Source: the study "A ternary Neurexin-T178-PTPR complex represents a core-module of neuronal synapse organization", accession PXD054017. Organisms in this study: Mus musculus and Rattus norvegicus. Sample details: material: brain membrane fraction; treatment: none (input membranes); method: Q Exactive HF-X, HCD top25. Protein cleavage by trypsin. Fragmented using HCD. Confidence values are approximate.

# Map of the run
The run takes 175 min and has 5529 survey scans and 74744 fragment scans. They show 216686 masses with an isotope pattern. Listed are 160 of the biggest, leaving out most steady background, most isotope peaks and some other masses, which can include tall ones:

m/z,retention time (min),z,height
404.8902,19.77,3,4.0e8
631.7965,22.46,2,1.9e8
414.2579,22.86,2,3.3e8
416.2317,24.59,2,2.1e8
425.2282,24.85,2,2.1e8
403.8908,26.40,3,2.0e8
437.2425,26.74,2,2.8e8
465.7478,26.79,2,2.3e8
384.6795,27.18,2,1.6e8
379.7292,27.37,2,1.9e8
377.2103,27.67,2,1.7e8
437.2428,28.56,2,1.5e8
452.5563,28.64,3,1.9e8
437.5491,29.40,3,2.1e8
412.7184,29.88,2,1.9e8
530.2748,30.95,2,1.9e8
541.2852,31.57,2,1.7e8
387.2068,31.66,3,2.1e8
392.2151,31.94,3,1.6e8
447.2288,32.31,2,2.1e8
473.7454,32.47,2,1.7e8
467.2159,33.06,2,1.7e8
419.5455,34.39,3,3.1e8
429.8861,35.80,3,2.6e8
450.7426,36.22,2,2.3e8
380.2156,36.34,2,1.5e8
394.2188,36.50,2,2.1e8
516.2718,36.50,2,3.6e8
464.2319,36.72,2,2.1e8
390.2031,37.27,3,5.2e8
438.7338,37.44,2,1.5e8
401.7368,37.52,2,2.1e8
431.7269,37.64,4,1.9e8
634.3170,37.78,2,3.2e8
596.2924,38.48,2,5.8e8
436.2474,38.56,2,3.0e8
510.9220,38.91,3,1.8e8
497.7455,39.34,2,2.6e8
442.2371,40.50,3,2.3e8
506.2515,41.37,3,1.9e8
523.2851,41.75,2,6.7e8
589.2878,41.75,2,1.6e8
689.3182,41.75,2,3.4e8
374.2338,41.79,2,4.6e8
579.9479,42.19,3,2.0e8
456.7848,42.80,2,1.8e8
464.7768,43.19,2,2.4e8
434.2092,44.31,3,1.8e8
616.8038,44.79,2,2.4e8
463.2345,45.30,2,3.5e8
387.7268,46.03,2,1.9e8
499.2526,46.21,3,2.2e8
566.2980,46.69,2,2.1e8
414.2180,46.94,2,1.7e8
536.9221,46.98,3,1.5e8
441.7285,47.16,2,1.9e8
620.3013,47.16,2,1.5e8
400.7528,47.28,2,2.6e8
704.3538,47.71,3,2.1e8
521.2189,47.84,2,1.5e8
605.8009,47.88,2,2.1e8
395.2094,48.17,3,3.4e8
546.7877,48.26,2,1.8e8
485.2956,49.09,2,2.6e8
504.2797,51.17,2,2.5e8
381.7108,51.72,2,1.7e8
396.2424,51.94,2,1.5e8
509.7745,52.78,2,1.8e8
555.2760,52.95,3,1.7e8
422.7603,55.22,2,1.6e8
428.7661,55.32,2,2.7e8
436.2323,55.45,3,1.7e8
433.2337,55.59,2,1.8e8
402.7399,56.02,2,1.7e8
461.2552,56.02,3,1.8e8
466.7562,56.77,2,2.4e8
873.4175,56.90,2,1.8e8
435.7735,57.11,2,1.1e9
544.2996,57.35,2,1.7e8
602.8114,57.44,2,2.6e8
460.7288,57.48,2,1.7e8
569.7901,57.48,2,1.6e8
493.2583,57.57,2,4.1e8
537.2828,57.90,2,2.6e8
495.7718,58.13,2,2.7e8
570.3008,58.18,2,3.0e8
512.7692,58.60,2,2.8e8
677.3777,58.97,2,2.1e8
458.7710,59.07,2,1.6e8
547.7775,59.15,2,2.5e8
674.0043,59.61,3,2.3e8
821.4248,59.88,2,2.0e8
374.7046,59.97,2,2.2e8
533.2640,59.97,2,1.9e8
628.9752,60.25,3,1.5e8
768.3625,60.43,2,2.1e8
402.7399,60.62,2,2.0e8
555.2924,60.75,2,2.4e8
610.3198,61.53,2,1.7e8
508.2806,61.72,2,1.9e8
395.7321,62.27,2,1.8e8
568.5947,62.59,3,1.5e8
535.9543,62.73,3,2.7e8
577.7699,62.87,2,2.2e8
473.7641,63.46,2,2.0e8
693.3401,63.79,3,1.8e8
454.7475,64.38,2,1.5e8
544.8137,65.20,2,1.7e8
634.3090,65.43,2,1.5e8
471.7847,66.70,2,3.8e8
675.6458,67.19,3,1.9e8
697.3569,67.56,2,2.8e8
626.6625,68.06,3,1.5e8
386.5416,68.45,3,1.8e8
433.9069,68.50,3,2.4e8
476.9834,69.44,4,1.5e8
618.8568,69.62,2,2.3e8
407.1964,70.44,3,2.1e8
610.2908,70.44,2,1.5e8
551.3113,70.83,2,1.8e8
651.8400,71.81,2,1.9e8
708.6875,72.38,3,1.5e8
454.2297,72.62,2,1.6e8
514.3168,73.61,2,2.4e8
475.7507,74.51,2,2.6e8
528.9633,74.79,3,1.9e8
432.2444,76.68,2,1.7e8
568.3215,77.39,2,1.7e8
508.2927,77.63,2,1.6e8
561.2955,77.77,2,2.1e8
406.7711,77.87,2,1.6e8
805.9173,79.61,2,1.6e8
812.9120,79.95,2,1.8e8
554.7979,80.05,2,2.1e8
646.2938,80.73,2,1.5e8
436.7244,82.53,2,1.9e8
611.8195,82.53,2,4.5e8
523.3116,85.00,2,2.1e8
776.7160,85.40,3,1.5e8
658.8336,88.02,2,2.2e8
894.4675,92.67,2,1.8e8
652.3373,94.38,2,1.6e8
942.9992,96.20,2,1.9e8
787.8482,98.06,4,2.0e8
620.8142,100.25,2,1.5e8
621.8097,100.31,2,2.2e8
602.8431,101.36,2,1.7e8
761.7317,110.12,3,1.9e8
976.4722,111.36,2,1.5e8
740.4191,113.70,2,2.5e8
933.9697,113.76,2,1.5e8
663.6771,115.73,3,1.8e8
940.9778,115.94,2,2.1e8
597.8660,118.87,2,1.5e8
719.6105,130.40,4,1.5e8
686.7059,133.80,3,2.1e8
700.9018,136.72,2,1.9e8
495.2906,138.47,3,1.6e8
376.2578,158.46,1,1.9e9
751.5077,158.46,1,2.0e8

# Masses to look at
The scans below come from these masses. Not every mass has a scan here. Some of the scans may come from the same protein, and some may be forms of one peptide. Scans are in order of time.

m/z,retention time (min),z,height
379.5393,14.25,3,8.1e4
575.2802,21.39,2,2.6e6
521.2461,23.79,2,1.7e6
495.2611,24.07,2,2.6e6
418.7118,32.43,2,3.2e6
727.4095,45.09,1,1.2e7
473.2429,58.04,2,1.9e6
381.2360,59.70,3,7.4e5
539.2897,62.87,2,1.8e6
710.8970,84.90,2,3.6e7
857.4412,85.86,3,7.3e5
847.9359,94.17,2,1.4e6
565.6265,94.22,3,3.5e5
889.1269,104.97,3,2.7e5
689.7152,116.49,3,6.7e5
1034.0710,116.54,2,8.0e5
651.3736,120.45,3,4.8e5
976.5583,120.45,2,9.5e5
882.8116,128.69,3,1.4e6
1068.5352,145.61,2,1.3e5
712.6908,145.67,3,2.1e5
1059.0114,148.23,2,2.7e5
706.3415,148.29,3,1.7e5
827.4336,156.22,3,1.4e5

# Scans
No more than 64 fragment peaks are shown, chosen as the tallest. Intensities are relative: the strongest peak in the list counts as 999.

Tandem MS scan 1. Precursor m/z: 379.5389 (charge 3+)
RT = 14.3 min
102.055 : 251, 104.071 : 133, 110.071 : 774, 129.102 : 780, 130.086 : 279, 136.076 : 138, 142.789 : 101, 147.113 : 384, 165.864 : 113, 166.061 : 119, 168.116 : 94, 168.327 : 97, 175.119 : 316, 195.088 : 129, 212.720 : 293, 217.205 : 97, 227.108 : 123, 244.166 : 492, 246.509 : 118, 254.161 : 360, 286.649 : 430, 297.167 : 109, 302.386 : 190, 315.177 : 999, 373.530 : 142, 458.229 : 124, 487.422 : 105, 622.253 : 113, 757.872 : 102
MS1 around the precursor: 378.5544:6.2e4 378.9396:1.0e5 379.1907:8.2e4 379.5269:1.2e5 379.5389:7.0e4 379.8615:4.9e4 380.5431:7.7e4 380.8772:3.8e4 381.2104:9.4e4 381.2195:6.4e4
Hits: no reliable match

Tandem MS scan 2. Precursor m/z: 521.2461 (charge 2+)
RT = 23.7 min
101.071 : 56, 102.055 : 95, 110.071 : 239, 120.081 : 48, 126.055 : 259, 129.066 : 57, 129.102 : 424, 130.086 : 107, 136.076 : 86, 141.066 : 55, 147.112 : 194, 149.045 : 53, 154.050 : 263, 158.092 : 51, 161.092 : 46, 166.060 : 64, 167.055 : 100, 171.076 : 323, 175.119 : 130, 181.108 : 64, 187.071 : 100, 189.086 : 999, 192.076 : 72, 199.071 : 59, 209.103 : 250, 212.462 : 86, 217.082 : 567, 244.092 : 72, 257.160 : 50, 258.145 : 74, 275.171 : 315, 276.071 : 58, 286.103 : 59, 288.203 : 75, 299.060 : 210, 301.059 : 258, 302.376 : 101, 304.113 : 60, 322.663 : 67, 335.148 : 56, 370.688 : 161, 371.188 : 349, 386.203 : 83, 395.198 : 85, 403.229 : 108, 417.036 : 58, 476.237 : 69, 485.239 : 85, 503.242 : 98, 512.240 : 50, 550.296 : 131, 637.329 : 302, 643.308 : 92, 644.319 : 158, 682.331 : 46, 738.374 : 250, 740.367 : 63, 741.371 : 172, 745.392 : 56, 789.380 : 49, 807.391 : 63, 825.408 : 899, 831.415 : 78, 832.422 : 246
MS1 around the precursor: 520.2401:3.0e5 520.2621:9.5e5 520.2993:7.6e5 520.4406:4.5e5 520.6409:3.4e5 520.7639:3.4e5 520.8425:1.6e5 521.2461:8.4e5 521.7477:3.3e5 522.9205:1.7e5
Hits:
#1 SESTSFQGAK, probability 99%
Peak labels: a(2)+ at 189.086; y(8)+ at 825.408; b(2)+ at 217.082; y(1)-H2O+ at 129.102; y(3)+ at 275.171; y(6)+ at 637.329; y(7)+ at 738.374; y(1)+ at 147.112; y(5)+ at 550.296; y(4)+ at 403.229; y(1)-NH3+ at 130.086; imm(E) at 102.055; y(4)-NH3+ at 386.203; y(3)-NH3+ at 258.145; y(8)-H2O+ at 807.391; b(3)+ at 304.113; b(3)-H2O+ at 286.103; b(2)-H2O+ at 199.071; int. GA at 129.066; imm(Q) at 101.071; y(3)-H2O+ at 257.160; prec-H2O++ at 512.240; imm(F) at 120.081

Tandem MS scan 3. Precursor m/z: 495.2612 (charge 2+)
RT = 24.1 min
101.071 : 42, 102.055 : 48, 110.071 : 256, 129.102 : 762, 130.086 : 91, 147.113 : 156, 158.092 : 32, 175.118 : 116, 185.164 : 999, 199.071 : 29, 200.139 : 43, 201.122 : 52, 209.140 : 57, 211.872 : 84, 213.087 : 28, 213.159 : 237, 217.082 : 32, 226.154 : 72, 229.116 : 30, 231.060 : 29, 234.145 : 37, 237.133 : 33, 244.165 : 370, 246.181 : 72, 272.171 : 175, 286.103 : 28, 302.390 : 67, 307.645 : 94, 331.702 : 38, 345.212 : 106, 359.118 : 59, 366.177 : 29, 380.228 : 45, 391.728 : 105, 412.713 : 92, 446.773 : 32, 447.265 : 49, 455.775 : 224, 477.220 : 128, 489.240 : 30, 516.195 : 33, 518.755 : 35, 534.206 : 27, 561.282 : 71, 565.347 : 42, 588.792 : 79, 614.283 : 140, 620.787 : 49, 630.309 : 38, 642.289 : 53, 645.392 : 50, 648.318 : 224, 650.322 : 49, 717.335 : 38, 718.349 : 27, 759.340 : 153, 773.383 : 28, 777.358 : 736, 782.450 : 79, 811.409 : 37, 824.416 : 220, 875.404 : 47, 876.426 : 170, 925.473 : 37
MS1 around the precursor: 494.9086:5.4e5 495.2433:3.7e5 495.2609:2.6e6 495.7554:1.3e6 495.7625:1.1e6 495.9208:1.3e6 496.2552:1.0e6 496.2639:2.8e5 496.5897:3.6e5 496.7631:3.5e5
Hits:
#1 LVESSETPK, probability 99%
Peak labels: a(2)+ at 185.164; y(1)-H2O+ at 129.102; y(7)+ at 777.358; y(2)+ at 244.165; b(2)+ at 213.159; y(6)+ at 648.318; y(8)+ at 876.426; y(1)+ at 147.113; y(3)+ at 345.212; y(1)-NH3+ at 130.086; y(2)-H2O+ at 226.154; y(5)+ at 561.282; imm(E) at 102.055; y(6)-H2O+ at 630.309; int. ES at 217.082; y(4)-NH3++ at 229.116; int. ES-H2O at 199.071

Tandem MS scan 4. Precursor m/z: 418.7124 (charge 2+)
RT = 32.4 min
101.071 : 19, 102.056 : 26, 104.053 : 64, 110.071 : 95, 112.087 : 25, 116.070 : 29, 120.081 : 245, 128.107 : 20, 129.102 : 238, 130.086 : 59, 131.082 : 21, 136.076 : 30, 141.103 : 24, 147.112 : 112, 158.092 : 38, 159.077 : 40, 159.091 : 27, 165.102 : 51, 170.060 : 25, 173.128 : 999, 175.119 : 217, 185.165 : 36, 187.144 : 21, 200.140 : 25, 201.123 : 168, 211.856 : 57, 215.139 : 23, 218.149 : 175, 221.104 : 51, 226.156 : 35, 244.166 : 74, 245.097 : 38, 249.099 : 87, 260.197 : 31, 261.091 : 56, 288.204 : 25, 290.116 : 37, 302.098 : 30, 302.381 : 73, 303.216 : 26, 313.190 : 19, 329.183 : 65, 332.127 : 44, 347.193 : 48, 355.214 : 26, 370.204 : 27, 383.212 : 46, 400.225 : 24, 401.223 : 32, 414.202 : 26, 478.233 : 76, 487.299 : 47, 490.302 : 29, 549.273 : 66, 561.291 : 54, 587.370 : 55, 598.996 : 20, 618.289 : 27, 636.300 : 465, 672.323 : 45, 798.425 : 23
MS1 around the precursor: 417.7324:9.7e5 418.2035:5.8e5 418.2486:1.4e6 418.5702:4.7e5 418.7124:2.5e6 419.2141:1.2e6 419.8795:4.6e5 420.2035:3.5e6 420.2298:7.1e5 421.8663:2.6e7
Hits:
#1 SLSAMEAK, probability 95%
Peak labels: a(2)+ at 173.128; y(6)+ at 636.300; y(1)-H2O+ at 129.102; y(2)+ at 218.149; b(2)+ at 201.123; y(1)+ at 147.112; y(4)+ at 478.233; y(5)+ at 549.273; y(3)-H2O+ at 329.183; imm(M) at 104.053; y(1)-NH3+ at 130.086; int. ME at 261.091; y(3)+ at 347.193; int. AME at 332.127; int. SA at 159.077; int. SAM at 290.116; y(6)-H2O+ at 618.289; imm(E) at 102.056; y(2)-H2O+ at 200.140; int. SA-CO at 131.082

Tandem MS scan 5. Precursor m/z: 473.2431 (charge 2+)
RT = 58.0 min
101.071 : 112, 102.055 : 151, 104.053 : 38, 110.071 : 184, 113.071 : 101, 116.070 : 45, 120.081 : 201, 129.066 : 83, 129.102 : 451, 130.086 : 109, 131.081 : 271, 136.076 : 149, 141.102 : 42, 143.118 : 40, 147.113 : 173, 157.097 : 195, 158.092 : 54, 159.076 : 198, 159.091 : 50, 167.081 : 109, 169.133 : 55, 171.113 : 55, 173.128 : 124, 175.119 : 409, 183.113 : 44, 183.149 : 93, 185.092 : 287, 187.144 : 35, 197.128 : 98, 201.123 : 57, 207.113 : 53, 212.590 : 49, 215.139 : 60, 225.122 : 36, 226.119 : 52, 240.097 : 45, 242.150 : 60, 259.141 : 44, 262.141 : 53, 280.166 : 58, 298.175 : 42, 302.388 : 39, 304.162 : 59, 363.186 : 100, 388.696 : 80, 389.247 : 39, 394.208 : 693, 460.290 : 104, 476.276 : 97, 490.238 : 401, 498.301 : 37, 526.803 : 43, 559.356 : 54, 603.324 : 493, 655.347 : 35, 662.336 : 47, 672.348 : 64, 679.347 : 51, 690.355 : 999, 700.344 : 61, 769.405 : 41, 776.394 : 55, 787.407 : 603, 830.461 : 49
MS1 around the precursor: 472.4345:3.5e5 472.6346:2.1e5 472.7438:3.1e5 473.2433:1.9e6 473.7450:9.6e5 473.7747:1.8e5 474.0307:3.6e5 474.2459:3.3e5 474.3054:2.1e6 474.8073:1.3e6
Hits:
#1 ASPSIWER, probability 99%
Peak labels: y(5)+ at 690.355; y(6)++ at 394.208; y(6)+ at 787.407; y(4)+ at 603.324; y(1)+ at 175.119; y(3)+ at 490.238; int. SP at 185.092; a(2)+ at 131.081; b(2)+ at 159.076; int. SP-CO at 157.097; imm(E) at 102.055; int. SI-CO at 173.128; int. SP-H2O at 167.081; y(5)-H2O+ at 672.348; y(2)+ at 304.162; int. PSI-H2O at 280.166; int. SI at 201.123; y(1)-NH3+ at 158.092; imm(W) at 159.091; int. SI-H2O at 183.113; int. PSI at 298.175; y(6)-H2O+ at 769.405

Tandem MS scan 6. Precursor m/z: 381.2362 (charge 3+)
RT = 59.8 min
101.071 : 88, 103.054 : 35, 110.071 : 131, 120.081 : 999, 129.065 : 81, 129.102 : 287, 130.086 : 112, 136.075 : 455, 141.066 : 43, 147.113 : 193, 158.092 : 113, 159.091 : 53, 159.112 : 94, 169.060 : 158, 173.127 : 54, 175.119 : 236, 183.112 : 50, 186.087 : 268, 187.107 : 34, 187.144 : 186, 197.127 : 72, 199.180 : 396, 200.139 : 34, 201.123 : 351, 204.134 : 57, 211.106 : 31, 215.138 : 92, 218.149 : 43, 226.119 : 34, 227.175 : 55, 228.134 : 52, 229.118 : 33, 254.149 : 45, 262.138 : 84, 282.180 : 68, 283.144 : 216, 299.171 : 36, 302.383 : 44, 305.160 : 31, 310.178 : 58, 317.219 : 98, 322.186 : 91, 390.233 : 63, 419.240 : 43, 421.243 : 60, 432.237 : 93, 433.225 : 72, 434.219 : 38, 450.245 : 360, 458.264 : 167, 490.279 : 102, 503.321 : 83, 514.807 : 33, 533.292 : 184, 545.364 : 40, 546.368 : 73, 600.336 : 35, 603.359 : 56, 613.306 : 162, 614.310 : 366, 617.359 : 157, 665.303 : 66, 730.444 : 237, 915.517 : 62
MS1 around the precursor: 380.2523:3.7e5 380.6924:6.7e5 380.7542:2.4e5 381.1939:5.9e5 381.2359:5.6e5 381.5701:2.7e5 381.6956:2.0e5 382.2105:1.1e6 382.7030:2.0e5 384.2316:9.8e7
Hits:
#1 LIGQLNLKDK, probability 99%
Peak labels: a(2)+ at 199.180; y(1)-H2O+ at 129.102; y(6)+ at 730.444; y(1)+ at 147.113; y(8)++ at 458.264; y(5)+ at 617.359; y(1)-NH3+ at 130.086; imm(Q) at 101.071; y(2)+ at 262.138; y(4)+ at 503.321; y(3)+ at 390.233; y(8)+ at 915.517; y(7)-NH3++ at 421.243; b(2)+ at 227.175; int. IGQ at 299.171; y(5)-NH3+ at 600.336; y(3)-NH3++ at 187.107; y(9)++ at 514.807

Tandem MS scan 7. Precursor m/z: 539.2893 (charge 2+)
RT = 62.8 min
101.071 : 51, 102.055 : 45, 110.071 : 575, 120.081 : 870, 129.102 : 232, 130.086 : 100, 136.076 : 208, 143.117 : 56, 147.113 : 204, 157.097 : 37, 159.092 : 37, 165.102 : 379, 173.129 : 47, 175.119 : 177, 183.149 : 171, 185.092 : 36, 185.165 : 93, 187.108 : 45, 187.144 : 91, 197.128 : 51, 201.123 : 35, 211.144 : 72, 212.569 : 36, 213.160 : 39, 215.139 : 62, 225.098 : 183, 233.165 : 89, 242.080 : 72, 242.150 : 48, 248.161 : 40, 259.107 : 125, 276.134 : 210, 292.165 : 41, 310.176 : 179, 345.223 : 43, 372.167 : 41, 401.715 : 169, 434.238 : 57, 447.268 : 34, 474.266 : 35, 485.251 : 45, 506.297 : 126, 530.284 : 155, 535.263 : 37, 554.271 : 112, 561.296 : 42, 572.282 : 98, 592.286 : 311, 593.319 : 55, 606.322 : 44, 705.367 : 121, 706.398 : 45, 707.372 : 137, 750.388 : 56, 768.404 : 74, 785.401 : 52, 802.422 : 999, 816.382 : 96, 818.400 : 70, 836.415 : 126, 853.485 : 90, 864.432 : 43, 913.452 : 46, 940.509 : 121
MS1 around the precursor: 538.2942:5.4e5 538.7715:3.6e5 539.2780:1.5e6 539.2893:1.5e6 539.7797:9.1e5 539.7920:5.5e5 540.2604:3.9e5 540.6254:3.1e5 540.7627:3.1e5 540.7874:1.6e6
Hits:
#1 HSFLSPVYK, probability 99%
Peak labels: imm(F) at 120.081; imm(H) at 110.071; y(1)-H2O+ at 129.102; imm(Y) at 136.076; y(1)+ at 147.113; b(2)+ at 225.098; y(2)+ at 310.176; prec-H2O++ at 530.284; y(4)+ at 506.297; y(8)+ at 940.509; b(5)-H2O+ at 554.271; y(1)-NH3+ at 130.086; b(5)+ at 572.282; y(7)+ at 853.485; b(7)+ at 768.404; b(7)-H2O+ at 750.388; int. PV at 197.128; int. LS-CO at 173.129; b(8)-H2O+ at 913.452; b(4)+ at 485.251; b(3)+ at 372.167; y(2)-H2O+ at 292.165; int. SP-CO at 157.097; int. SP at 185.092; int. LS at 201.123

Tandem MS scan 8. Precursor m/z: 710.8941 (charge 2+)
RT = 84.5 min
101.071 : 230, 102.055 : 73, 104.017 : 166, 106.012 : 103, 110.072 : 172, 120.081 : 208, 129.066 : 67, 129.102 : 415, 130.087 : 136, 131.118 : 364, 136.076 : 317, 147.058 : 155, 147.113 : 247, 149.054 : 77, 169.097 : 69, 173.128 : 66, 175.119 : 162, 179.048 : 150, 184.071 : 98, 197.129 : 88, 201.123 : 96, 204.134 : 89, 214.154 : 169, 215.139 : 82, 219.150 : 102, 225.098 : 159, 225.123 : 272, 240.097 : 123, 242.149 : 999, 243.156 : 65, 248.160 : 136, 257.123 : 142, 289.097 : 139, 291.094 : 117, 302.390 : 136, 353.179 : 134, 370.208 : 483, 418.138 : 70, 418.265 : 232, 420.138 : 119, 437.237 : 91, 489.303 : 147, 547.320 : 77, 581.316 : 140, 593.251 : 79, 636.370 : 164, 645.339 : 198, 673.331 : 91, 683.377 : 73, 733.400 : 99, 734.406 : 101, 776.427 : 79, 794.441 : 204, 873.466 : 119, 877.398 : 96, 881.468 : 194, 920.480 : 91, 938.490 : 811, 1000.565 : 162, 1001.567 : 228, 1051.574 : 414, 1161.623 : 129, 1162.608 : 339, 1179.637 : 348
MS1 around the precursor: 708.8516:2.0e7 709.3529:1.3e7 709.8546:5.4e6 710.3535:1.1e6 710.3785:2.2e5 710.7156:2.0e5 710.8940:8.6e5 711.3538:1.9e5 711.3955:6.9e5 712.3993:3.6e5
Hits:
#1 IQQLGSGTFAGLTK, probability 99%
Peak labels: b(2)+ at 242.149; y(10)+ at 938.490; b(3)+ at 370.208; y(1)-H2O+ at 129.102; y(11)+ at 1051.574; y(12)+ at 1179.637; y(12)-NH3+ at 1162.608; b(2)-NH3+ at 225.123; y(1)+ at 147.113; y(4)+ at 418.265; imm(Q) at 101.071; imm(F) at 120.081; y(8)+ at 794.441; y(13)-H2O++ at 645.339; y(9)+ at 881.468; a(2)+ at 214.154; y(6)+ at 636.370; y(5)+ at 489.303; int. QQ at 257.123; y(12)-H2O++ at 581.316; y(1)-NH3+ at 130.087; y(2)+ at 248.160; b(3)-NH3+ at 353.179; y(12)-H2O+ at 1161.623; y(10)-H2O+ at 920.480; int. LT-H2O at 197.129; int. LT at 215.139; y(8)-H2O+ at 776.427; int. AG at 129.066; b(2)+ iso1 at 243.156

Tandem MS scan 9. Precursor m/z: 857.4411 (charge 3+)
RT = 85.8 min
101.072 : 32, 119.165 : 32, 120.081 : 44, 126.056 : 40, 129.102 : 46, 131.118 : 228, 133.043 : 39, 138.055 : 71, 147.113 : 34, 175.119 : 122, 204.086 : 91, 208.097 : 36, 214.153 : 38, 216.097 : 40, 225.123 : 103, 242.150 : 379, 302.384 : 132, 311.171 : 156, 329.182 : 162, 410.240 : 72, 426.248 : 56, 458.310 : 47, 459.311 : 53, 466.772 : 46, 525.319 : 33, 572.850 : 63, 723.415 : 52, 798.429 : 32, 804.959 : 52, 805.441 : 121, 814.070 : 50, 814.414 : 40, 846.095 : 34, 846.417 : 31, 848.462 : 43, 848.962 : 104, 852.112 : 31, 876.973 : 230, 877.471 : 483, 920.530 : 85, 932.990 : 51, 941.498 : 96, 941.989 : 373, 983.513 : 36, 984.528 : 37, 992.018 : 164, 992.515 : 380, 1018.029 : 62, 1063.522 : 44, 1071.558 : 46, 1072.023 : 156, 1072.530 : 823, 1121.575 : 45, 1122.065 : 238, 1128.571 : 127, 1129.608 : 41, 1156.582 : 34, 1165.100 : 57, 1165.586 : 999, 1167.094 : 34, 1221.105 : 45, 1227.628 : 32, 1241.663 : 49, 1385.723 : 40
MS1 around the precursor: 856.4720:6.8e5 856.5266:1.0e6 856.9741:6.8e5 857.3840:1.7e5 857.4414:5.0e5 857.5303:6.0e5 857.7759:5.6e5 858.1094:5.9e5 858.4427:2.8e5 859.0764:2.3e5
Hits:
#1 LQSVC(cam)TEGSYTAEVLGPPRPVPGR, probability 99%
Peak labels: y(19)++ iso1 at 992.515; b(2)+ at 242.150; y(17)++ at 876.973; y(19)++ at 992.018; b(3)+ at 329.182; b(3)-H2O+ at 311.171; b(20)++ at 1072.023; y(1)+ at 175.119; b(2)-NH3+ at 225.123; y(18)++ at 941.498; b(4)-H2O+ at 410.240; y(11)++ at 572.850; y(22)++ at 1165.100; y(14)++ at 723.415; y(15)++ at 804.959; y(18)-NH3++ at 932.990; y(9)++ at 466.772; b(21)++ at 1121.575; b(20)-NH3++ at 1063.522; y(16)++ at 848.462; imm(C(cam)) at 133.043; a(2)+ at 214.153; y(19)-NH3++ at 983.513; y(22)-NH3++ at 1156.582; y(5)+ at 525.319; imm(Q) at 101.072

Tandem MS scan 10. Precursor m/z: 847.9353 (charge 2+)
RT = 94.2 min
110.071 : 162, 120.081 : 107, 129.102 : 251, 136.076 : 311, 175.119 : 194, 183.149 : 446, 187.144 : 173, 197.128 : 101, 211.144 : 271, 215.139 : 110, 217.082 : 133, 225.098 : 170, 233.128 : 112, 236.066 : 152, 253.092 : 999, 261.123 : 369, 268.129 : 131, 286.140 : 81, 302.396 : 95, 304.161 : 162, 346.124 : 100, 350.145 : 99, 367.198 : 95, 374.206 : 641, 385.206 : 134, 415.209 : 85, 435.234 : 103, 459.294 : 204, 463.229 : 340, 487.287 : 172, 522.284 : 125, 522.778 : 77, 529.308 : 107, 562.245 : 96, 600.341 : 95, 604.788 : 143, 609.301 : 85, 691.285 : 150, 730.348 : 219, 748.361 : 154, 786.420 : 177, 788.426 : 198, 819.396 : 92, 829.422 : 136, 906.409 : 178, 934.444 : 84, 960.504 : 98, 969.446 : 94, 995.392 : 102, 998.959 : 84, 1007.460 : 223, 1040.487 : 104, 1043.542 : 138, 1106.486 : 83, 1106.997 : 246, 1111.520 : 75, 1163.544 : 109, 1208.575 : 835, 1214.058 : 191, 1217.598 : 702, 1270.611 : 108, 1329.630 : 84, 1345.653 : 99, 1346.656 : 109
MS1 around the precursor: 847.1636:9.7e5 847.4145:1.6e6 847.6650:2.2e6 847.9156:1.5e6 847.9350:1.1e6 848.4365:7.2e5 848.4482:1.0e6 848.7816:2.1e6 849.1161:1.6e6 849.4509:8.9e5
Hits:
#1 IPYLPAATSDVEQYK, probability 90%
Peak labels: y(11)+ at 1208.575; b(3)+ at 374.206; a(2)+ at 183.149; imm(Y) at 136.076; b(2)+ at 211.144; y(1)-H2O+ at 129.102; a(4)+ at 459.294; b(4)+ at 487.287; y(11)++ at 604.788; y(9)+ at 1040.487; y(8)+ at 969.446; y(10)+ at 1111.520
Probable second peptide in the scan: DHPIPSTVITISEEYDDKQPLTSKEEEER, charge 4, m/z 847.16; its peaks: y(1)+ at 175.119; b(2)+ at 253.092; y(2)+ at 304.161; b(3)+ at 350.145; b(4)+ at 463.229; y(4)+ at 562.245; y(5)+ at 691.285; b(7)+ at 748.361; y(7)+ at 906.409; b(9)+ at 960.504; y(8)+ at 1007.460; y(10)+ at 1217.598; y(11)+ at 1345.653

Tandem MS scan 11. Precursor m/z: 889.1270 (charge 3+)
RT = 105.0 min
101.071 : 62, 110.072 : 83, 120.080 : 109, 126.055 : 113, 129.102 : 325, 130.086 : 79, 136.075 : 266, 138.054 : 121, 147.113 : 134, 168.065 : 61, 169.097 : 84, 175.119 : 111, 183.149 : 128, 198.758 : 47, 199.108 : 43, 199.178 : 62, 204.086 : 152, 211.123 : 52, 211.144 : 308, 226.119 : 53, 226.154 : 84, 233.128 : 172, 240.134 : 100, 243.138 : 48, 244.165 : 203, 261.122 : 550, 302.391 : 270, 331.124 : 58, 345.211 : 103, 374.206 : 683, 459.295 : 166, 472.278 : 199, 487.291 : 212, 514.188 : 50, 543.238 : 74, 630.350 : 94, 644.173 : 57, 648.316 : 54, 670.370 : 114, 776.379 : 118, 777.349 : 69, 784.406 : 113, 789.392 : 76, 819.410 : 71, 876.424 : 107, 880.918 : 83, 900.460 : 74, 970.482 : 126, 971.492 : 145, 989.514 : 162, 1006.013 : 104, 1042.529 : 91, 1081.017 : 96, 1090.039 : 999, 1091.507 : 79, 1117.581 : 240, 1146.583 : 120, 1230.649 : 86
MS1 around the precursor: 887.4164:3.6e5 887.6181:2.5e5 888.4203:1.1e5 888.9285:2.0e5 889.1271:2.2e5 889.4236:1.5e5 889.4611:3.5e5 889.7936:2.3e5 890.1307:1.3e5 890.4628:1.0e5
Relative to scan 10, this peptide measures about 970.50 Da heavier. The peaks in common include scan 10's b(2)+, b(3)+ and b(4)+. Moved by the same mass, divided by the ion's charge: scan 10's y(11)++ to 1090.039 (y(20)++ here).
Hits:
#1 IPYLPAATSDVEQYKLVESSETPK, probability 99%
Peak labels: y(20)++ at 1090.039; b(3)+ at 374.206; int. PY at 261.122; y(1)-H2O+ at 129.102; b(2)+ at 211.144; imm(Y) at 136.075; b(4)+ at 487.291; y(2)+ at 244.165; int. PY-CO at 233.128; a(4)+ at 459.295; y(9)+ at 989.514; y(9)-H2O+ at 971.492; y(1)+ at 147.113; a(2)+ at 183.149; y(17)++ at 970.482; y(21)++ at 1146.583; y(8)+ at 876.424; y(3)+ at 345.211; int. PAA at 240.134; int. PA at 169.097; y(2)-H2O+ at 226.154; y(1)-NH3+ at 130.086; int. PAATSD at 543.238; y(7)+ at 777.349; imm(Q) at 101.071; y(6)+ at 648.316; int. TP at 199.108

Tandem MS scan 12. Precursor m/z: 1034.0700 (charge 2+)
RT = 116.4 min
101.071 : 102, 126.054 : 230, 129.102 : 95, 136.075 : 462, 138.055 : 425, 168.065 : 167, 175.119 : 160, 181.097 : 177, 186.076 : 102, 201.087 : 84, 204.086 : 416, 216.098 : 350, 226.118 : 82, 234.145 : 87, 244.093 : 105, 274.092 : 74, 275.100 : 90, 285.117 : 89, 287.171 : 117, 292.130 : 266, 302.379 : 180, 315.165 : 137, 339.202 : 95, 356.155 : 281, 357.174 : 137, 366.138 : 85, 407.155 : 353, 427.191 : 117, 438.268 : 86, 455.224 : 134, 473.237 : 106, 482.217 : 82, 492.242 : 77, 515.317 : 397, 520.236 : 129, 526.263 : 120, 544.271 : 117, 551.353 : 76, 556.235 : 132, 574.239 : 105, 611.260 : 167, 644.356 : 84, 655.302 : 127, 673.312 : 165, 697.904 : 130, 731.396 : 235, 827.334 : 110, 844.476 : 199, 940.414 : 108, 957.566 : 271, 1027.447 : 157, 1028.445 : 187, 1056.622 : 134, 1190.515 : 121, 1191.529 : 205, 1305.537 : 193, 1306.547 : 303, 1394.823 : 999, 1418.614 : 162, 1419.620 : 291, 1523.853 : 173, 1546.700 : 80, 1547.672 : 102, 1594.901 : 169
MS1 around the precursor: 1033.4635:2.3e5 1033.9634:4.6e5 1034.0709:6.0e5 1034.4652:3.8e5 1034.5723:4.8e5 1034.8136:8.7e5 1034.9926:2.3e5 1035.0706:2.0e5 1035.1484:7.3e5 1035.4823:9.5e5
Hits:
#1 SGAVSAAEPQLVLLSEPLASK, probability 99%
Peak labels: y(13)+ at 1394.823; y(5)+ at 515.317; b(3)+ at 216.098; y(9)+ at 957.566; y(7)+ at 731.396; y(8)+ at 844.476; y(14)+ at 1523.853; y(15)+ at 1594.901; b(8)+ at 673.312; b(4)+ at 315.165; b(6)-H2O+ at 455.224; y(10)+ at 1056.622; y(13)++ at 697.904; b(8)-H2O+ at 655.302; b(7)-H2O+ at 526.263; b(7)+ at 544.271; y(3)-H2O+ at 287.171; b(6)+ at 473.237; imm(Q) at 101.071; int. PQL at 339.202; y(1)-H2O+ at 129.102; y(2)+ at 234.145; int. PQLV at 438.268; y(6)+ at 644.356; int. PQLVL at 551.353
Probable second peptide in the scan: YQDLQLDYSLTDEFC(cam)R, charge 2, m/z 1033.46; its peaks: y(1)+ at 175.119; b(2)+ at 292.130; b(3)+ at 407.155; y(3)+ at 482.217; b(4)+ at 520.236; y(4)+ at 611.260; y(6)+ at 827.334; y(7)+ at 940.414; y(8)+ at 1027.447; y(9)+ at 1190.515; y(10)+ at 1305.537; y(11)+ at 1418.614; y(12)+ at 1546.700

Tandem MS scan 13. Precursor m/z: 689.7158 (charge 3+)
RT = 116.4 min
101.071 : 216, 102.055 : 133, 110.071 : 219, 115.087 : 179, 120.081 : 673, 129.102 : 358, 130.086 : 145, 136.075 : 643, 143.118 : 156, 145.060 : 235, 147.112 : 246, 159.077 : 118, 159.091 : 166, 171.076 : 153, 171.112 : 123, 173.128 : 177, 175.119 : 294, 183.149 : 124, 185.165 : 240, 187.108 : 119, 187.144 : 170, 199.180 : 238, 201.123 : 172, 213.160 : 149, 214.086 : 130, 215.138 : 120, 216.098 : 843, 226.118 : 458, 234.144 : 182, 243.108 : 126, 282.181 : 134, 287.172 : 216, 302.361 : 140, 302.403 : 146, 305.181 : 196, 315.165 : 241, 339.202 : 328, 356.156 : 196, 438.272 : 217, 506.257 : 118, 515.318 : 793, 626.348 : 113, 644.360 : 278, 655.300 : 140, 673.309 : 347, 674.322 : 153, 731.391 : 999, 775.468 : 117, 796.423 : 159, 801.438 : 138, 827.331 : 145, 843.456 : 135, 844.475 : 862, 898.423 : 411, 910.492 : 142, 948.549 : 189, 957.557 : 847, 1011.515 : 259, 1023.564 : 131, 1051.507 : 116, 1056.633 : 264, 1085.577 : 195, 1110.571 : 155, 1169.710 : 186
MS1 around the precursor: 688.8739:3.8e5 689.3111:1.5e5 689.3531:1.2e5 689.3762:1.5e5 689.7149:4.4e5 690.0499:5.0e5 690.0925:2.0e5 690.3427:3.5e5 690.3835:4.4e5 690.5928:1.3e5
The same neutral mass as scan 12, in a different charge state and at about the same time. Shared peaks include scan 12's b(8)+, y(2)+, y(5)+, y(6)+, y(7)+, y(8)+, y(9)+ and y(10)+.
Hits:
#1 SGAVSAAEPQLVLLSEPLASK, probability 99%
Peak labels: y(7)+ at 731.391; y(8)+ at 844.475; y(9)+ at 957.557; b(3)+ at 216.098; y(5)+ at 515.318; int. PQ at 226.118; b(10)+ at 898.423; y(1)-H2O+ at 129.102; b(8)+ at 673.309; int. PQL at 339.202; y(6)+ at 644.360; y(10)+ at 1056.633; b(11)+ at 1011.515; y(1)+ at 147.112; b(4)+ at 315.165; int. LV-CO at 185.165; b(2)+ at 145.060; int. PQLV at 438.272; imm(Q) at 101.071; y(3)-H2O+ at 287.172; y(3)+ at 305.181; y(11)+ at 1169.710; y(2)+ at 234.144; y(4)-NH3++ at 201.123; int. AV-CO at 143.118; b(12)+ at 1110.571; b(8)+ iso1 at 674.322; int. LV at 213.160; y(1)-NH3+ at 130.086; b(8)-H2O+ at 655.300; int. PLA at 282.181; imm(E) at 102.055; int. AV at 171.112; int. VS at 187.108; int. SA at 159.077; y(6)-H2O+ at 626.348

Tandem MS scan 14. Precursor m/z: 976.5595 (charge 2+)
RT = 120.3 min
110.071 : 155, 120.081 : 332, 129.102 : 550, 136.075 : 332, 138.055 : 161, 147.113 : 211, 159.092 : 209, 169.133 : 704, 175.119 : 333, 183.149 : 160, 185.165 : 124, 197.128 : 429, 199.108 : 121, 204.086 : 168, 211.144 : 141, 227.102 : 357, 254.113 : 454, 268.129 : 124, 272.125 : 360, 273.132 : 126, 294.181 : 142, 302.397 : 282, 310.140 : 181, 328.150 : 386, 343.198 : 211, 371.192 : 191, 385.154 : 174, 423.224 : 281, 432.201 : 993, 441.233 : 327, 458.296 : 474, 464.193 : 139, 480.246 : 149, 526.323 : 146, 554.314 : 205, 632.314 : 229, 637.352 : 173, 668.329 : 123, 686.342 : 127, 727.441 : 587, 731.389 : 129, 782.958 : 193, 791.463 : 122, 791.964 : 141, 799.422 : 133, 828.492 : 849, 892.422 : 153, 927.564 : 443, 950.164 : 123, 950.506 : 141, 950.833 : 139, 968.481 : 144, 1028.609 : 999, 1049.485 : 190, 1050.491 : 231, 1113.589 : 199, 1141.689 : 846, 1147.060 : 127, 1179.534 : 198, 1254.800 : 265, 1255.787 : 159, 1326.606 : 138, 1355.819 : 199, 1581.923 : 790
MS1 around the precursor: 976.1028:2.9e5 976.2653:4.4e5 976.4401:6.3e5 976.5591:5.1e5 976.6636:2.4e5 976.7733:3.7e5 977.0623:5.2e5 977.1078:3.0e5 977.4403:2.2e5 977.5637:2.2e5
Hits:
#1 SSPVPETILTVTPAATVLR, probability 99%
Peak labels: y(10)+ at 1028.609; y(8)+ at 828.492; y(11)+ at 1141.689; y(15)+ at 1581.923; y(7)+ at 727.441; b(3)-H2O+ at 254.113; y(9)+ at 927.564; int. PET at 328.150; b(3)+ at 272.125; y(1)+ at 175.119; int. PETI at 441.233; int. PVPE at 423.224; a(4)+ at 343.198; int. PETIL at 554.314; y(13)+ at 1355.819; y(15)-NH3++ at 782.958; b(4)+ at 371.192; int. PET-H2O at 310.140; int. PVPETI at 637.352; int. PVP at 294.181; y(15)++ iso1 at 791.964; b(3)+ iso1 at 273.132; y(15)++ at 791.463

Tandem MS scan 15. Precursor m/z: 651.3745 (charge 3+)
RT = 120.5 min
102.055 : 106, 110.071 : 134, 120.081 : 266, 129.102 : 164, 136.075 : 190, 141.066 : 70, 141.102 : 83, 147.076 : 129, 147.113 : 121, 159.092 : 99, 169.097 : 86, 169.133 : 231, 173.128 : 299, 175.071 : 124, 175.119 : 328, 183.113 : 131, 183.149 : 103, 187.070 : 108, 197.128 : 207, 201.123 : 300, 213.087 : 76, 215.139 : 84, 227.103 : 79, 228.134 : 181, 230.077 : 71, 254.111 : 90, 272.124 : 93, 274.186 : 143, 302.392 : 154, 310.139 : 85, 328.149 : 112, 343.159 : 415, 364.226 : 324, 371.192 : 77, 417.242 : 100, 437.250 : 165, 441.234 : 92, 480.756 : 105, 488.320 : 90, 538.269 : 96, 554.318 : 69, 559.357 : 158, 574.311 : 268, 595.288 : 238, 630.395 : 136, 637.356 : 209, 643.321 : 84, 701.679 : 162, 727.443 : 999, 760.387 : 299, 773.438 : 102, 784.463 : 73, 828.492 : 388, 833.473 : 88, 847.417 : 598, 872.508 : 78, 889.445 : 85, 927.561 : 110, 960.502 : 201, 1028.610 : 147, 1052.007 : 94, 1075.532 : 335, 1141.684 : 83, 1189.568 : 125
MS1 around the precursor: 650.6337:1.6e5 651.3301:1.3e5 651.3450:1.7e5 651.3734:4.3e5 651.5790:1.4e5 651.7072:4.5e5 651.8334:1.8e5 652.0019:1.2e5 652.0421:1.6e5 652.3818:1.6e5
Same neutral mass as scan 14, in a different charge state and at about the same time. The peaks in common include that scan's b(3)+, b(4)+, y(1)+, y(7)+, y(8)+, y(9)+, y(10)+ and y(11)+.
Hits:
#1 SSPVPETILTVTPAATVLR, probability 99%
Peak labels: y(7)+ at 727.443; y(8)+ at 828.492; y(1)+ at 175.119; y(7)++ at 364.226; int. PVPETI at 637.356; y(5)+ at 559.357; y(10)+ at 1028.610; y(6)+ at 630.395; a(2)+ at 147.076; b(2)+ at 175.071; int. PET at 328.149; y(9)+ at 927.561; imm(E) at 102.055; b(3)+ at 272.124; int. PETI at 441.234; y(4)+ at 488.320; b(3)-H2O+ at 254.111; int. PET-H2O at 310.139; y(11)+ at 1141.684; b(4)+ at 371.192; int. PETIL at 554.318

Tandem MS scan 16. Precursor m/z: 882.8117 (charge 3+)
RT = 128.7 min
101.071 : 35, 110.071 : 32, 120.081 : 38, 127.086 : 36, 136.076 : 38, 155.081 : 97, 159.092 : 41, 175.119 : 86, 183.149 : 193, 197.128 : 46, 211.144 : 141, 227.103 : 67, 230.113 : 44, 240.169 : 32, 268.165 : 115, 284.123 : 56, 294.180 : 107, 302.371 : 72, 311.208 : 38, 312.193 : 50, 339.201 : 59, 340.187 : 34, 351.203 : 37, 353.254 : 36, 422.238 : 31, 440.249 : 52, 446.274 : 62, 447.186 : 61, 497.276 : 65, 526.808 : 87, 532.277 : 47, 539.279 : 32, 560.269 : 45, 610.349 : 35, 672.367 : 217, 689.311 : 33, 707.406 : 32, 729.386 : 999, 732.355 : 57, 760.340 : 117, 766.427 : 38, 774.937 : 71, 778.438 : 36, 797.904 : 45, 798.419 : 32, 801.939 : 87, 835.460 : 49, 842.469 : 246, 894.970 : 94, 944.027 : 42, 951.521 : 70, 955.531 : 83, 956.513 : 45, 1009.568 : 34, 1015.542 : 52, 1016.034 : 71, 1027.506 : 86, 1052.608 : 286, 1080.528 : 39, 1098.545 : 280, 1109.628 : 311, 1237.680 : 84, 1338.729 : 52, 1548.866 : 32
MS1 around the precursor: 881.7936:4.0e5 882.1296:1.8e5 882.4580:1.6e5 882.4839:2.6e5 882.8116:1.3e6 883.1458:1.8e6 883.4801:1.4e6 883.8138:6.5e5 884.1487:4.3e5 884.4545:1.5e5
Hits:
#1 YGPEIEAPGLAPLTQGPLLGPEAVTR, probability 99%
Peak labels: y(7)+ at 729.386; y(11)+ at 1109.628; y(10)+ at 1052.608; b(11)+ at 1098.545; y(8)+ at 842.469; y(6)+ at 672.367; int. PL-CO at 183.149; int. PL at 211.144; b(7)+ at 760.340; int. PGL at 268.165; int. PLT-H2O at 294.180; int. GP at 155.081; y(16)-NH3++ at 801.939; y(10)++ at 526.808; y(1)+ at 175.119; b(10)+ at 1027.506; y(12)+ at 1237.680; y(15)++ at 774.937; int. PE at 227.103; int. PLTQG at 497.276; y(4)+ at 446.274; b(4)+ at 447.186; int. APGL at 339.201; a(7)+ at 732.355; int. GPE at 284.123; int. PLTQ at 440.249; y(13)+ at 1338.729; int. PLT at 312.193; a(5)+ at 532.277; b(5)+ at 560.269; int. TQ at 230.113; y(19)++ at 944.027; b(11)-H2O+ at 1080.528; y(15)-NH3++ at 766.427; imm(Y) at 136.076; int. GP-CO at 127.086; y(12)-H2O++ at 610.349; imm(Q) at 101.071; int. PEI at 340.187; b(6)+ at 689.311; y(15)+ at 1548.866

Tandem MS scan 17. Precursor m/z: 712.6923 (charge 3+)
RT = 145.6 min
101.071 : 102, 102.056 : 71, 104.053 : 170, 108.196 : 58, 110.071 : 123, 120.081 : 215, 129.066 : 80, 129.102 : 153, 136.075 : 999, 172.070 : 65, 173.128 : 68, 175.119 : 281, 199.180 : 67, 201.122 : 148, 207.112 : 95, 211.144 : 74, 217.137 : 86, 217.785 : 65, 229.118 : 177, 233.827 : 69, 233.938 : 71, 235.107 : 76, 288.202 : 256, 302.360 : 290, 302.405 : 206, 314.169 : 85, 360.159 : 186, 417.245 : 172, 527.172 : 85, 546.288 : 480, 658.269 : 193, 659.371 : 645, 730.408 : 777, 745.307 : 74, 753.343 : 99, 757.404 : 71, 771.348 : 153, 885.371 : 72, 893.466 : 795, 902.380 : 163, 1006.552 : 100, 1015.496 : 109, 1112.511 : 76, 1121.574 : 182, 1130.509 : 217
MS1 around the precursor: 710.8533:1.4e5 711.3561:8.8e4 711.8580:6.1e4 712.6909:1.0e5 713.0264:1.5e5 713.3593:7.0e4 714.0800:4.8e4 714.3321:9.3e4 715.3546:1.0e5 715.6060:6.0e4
Hits:
#1 GAGDEDLIMLDIYAIEELR, probability 99%
Peak labels: imm(Y) at 136.075; y(7)+ at 893.466; y(6)+ at 730.408; y(5)+ at 659.371; y(4)+ at 546.288; y(1)+ at 175.119; y(2)+ at 288.202; b(11)+ at 1130.509; b(7)+ at 658.269; int. MLD at 360.159; y(9)+ at 1121.574; int. DL at 229.118; y(3)+ at 417.245; imm(M) at 104.053; b(9)+ at 902.380; b(8)+ at 771.348; int. DL-CO at 201.122; a(2)+ at 101.071; y(8)+ at 1006.552; b(8)-H2O+ at 753.343; int. YA-CO at 207.112; int. AIE at 314.169; b(6)-H2O+ at 527.172; b(2)+ at 129.066; int. YA at 235.107; b(11)-H2O+ at 1112.511; imm(E) at 102.056

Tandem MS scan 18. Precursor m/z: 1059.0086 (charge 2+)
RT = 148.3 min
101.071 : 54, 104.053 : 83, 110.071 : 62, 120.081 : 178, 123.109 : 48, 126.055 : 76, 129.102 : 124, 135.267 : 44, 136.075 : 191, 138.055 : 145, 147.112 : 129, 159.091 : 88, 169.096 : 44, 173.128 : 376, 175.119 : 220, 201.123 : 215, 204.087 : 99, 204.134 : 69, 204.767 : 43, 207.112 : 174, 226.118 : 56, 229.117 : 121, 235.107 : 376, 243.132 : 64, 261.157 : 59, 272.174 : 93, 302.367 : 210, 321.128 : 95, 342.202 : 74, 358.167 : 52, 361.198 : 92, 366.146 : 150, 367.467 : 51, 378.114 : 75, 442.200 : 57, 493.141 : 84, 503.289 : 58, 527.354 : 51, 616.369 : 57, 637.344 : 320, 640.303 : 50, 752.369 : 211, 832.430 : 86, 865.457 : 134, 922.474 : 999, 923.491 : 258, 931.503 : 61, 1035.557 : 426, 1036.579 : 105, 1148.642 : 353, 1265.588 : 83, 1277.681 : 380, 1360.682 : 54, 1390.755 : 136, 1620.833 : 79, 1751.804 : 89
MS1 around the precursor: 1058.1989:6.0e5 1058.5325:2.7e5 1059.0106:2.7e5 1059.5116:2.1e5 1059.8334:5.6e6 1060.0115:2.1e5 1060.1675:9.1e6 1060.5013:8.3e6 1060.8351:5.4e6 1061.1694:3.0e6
Hits:
#1 AYMMDDLELIGLDYLWR, probability 99%
Peak labels: y(7)+ at 922.474; y(8)+ at 1035.557; y(10)+ at 1277.681; b(2)+ at 235.107; y(9)+ at 1148.642; y(4)+ at 637.344; y(7)+ iso1 at 923.491; y(1)+ at 175.119; int. DL-CO at 201.123; y(5)+ at 752.369; imm(Y) at 136.075; a(2)+ at 207.112; b(3)+ at 366.146; y(11)+ at 1390.755; y(6)+ at 865.457; int. DL at 229.117; y(2)+ at 361.198; imm(W) at 159.091; int. MMDD at 493.141; imm(M) at 104.053; y(13)+ at 1620.833; int. MMD at 378.114; int. LE at 243.132

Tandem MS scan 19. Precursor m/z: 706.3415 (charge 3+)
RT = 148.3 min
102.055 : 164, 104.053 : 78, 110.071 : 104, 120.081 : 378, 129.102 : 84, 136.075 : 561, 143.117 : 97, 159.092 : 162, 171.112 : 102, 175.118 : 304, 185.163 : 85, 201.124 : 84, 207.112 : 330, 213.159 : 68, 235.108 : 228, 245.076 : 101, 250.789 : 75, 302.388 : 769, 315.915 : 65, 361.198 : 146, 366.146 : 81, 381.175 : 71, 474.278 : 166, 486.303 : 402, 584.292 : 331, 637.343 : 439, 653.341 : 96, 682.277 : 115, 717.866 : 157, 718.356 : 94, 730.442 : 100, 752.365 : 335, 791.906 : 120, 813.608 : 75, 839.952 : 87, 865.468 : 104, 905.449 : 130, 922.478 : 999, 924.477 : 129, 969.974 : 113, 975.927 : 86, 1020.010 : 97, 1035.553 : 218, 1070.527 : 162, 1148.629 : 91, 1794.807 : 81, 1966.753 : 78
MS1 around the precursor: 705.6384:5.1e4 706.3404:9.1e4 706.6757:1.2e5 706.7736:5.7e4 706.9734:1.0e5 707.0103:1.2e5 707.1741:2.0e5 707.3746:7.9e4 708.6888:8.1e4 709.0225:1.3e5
The same neutral mass as scan 18, at another charge and at about the same time. Shared peaks include scan 18's y(1)+, y(2)+, y(4)+, y(5)+, y(6)+, y(7)+, y(8)+ and y(9)+.
Hits:
#1 AYMMDDLELIGLDYLWR, probability 99%
Peak labels: y(7)+ at 922.478; imm(Y) at 136.075; y(4)+ at 637.343; y(5)+ at 752.365; a(2)+ at 207.112; y(1)+ at 175.118; b(2)+ at 235.108; y(8)+ at 1035.553; y(3)+ at 474.278; imm(E) at 102.055; imm(W) at 159.092; y(2)+ at 361.198; y(7)-NH3+ at 905.449; y(6)+ at 865.468; int. IG at 171.112; int. IG-CO at 143.117; y(9)+ at 1148.629; b(3)+ at 366.146; imm(M) at 104.053

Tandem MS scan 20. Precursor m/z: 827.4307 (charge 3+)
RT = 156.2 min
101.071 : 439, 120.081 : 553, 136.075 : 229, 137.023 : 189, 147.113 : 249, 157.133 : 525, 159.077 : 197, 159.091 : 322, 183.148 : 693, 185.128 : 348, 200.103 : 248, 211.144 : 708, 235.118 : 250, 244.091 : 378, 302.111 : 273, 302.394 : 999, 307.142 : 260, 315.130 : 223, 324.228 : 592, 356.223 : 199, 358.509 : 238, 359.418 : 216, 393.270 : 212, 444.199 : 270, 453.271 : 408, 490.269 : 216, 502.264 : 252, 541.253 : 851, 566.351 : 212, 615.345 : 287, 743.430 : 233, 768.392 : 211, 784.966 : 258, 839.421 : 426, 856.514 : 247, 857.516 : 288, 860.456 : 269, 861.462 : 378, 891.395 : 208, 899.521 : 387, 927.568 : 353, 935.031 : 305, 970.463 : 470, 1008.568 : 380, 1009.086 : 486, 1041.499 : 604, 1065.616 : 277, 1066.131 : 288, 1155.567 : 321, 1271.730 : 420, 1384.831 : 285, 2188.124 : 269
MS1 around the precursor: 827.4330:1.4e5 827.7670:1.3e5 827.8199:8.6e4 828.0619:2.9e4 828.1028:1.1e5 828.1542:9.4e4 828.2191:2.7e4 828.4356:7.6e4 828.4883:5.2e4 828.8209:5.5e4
Hits:
#1 LAQDWFPLLELLAMALNPHC(cam)K, probability 99%
Peak labels: y(4)+ at 541.253; y(9)+ at 1041.499; int. PLL at 324.228; imm(F) at 120.081; a(2)+ at 157.133; y(8)+ at 970.463; imm(Q) at 101.071; y(7)+ at 839.421; int. PLLE at 453.271; b(2)+ at 185.128; imm(W) at 159.091; y(3)+ at 444.199; y(15)++ at 860.456; y(2)+ at 307.142; y(1)+ at 147.113; int. AQD at 315.130; int. PLLEL at 566.351; y(6)+ at 768.392; int. LLE at 356.223

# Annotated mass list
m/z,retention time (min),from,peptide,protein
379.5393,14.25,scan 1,unlabelled,-
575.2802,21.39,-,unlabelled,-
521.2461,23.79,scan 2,SESTSFQGAK,Elfn1
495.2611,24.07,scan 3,LVESSETPK,Elfn1
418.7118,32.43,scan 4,SLSAMEAK,Aars1
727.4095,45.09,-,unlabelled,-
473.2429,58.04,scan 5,ASPSIWER,Elfn1
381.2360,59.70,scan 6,LIGQLNLKDK,Usp9x
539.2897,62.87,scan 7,HSFLSPVYK,Elfn1
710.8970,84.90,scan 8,IQQLGSGTFAGLTK,Elfn1
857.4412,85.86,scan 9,LQSVC(cam)TEGSYTAEVLGPPRPVPGR,Elfn1
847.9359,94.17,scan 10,IPYLPAATSDVEQYK,Elfn1
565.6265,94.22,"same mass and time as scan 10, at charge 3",IPYLPAATSDVEQYK,Elfn1
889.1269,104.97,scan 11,IPYLPAATSDVEQYKLVESSETPK,Elfn1
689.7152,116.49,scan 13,SGAVSAAEPQLVLLSEPLASK,Elfn1
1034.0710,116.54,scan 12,SGAVSAAEPQLVLLSEPLASK,Elfn1
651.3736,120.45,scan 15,SSPVPETILTVTPAATVLR,Elfn1
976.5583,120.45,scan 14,SSPVPETILTVTPAATVLR,Elfn1
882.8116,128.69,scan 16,YGPEIEAPGLAPLTQGPLLGPEAVTR,Elfn1
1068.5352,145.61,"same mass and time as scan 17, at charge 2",GAGDEDLIMLDIYAIEELR,Aars1
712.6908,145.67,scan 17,GAGDEDLIMLDIYAIEELR,Aars1
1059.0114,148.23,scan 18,AYMMDDLELIGLDYLWR,Usp9x
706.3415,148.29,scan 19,AYMMDDLELIGLDYLWR,Usp9x
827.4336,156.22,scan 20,LAQDWFPLLELLAMALNPHC(cam)K,Usp9x

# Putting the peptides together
- Scans 2, 3, 5, 7, 8, 9, 10, 11, 12, 13, 14, 15 and 16: 11 peptides of Protein ELFN1 (Elfn1, Q8C8T7). These scans cover residues 168-181, 247-270, 470-519, 577-616, 674-692 and 772-779 of its 828 residues.
- Scans 4 and 17: 2 peptides of Alanine--tRNA ligase, cytoplasmic (Aars1, Q8BGQ7). These scans cover residues 456-474 and 773-780 of its 968 residues.
- Scans 6, 18, 19 and 20: 3 peptides of Ubiquitin carboxyl-terminal hydrolase 9X (Usp9x, P70398). These scans cover residues 163-183, 760-776 and 949-958 of its 2559 residues.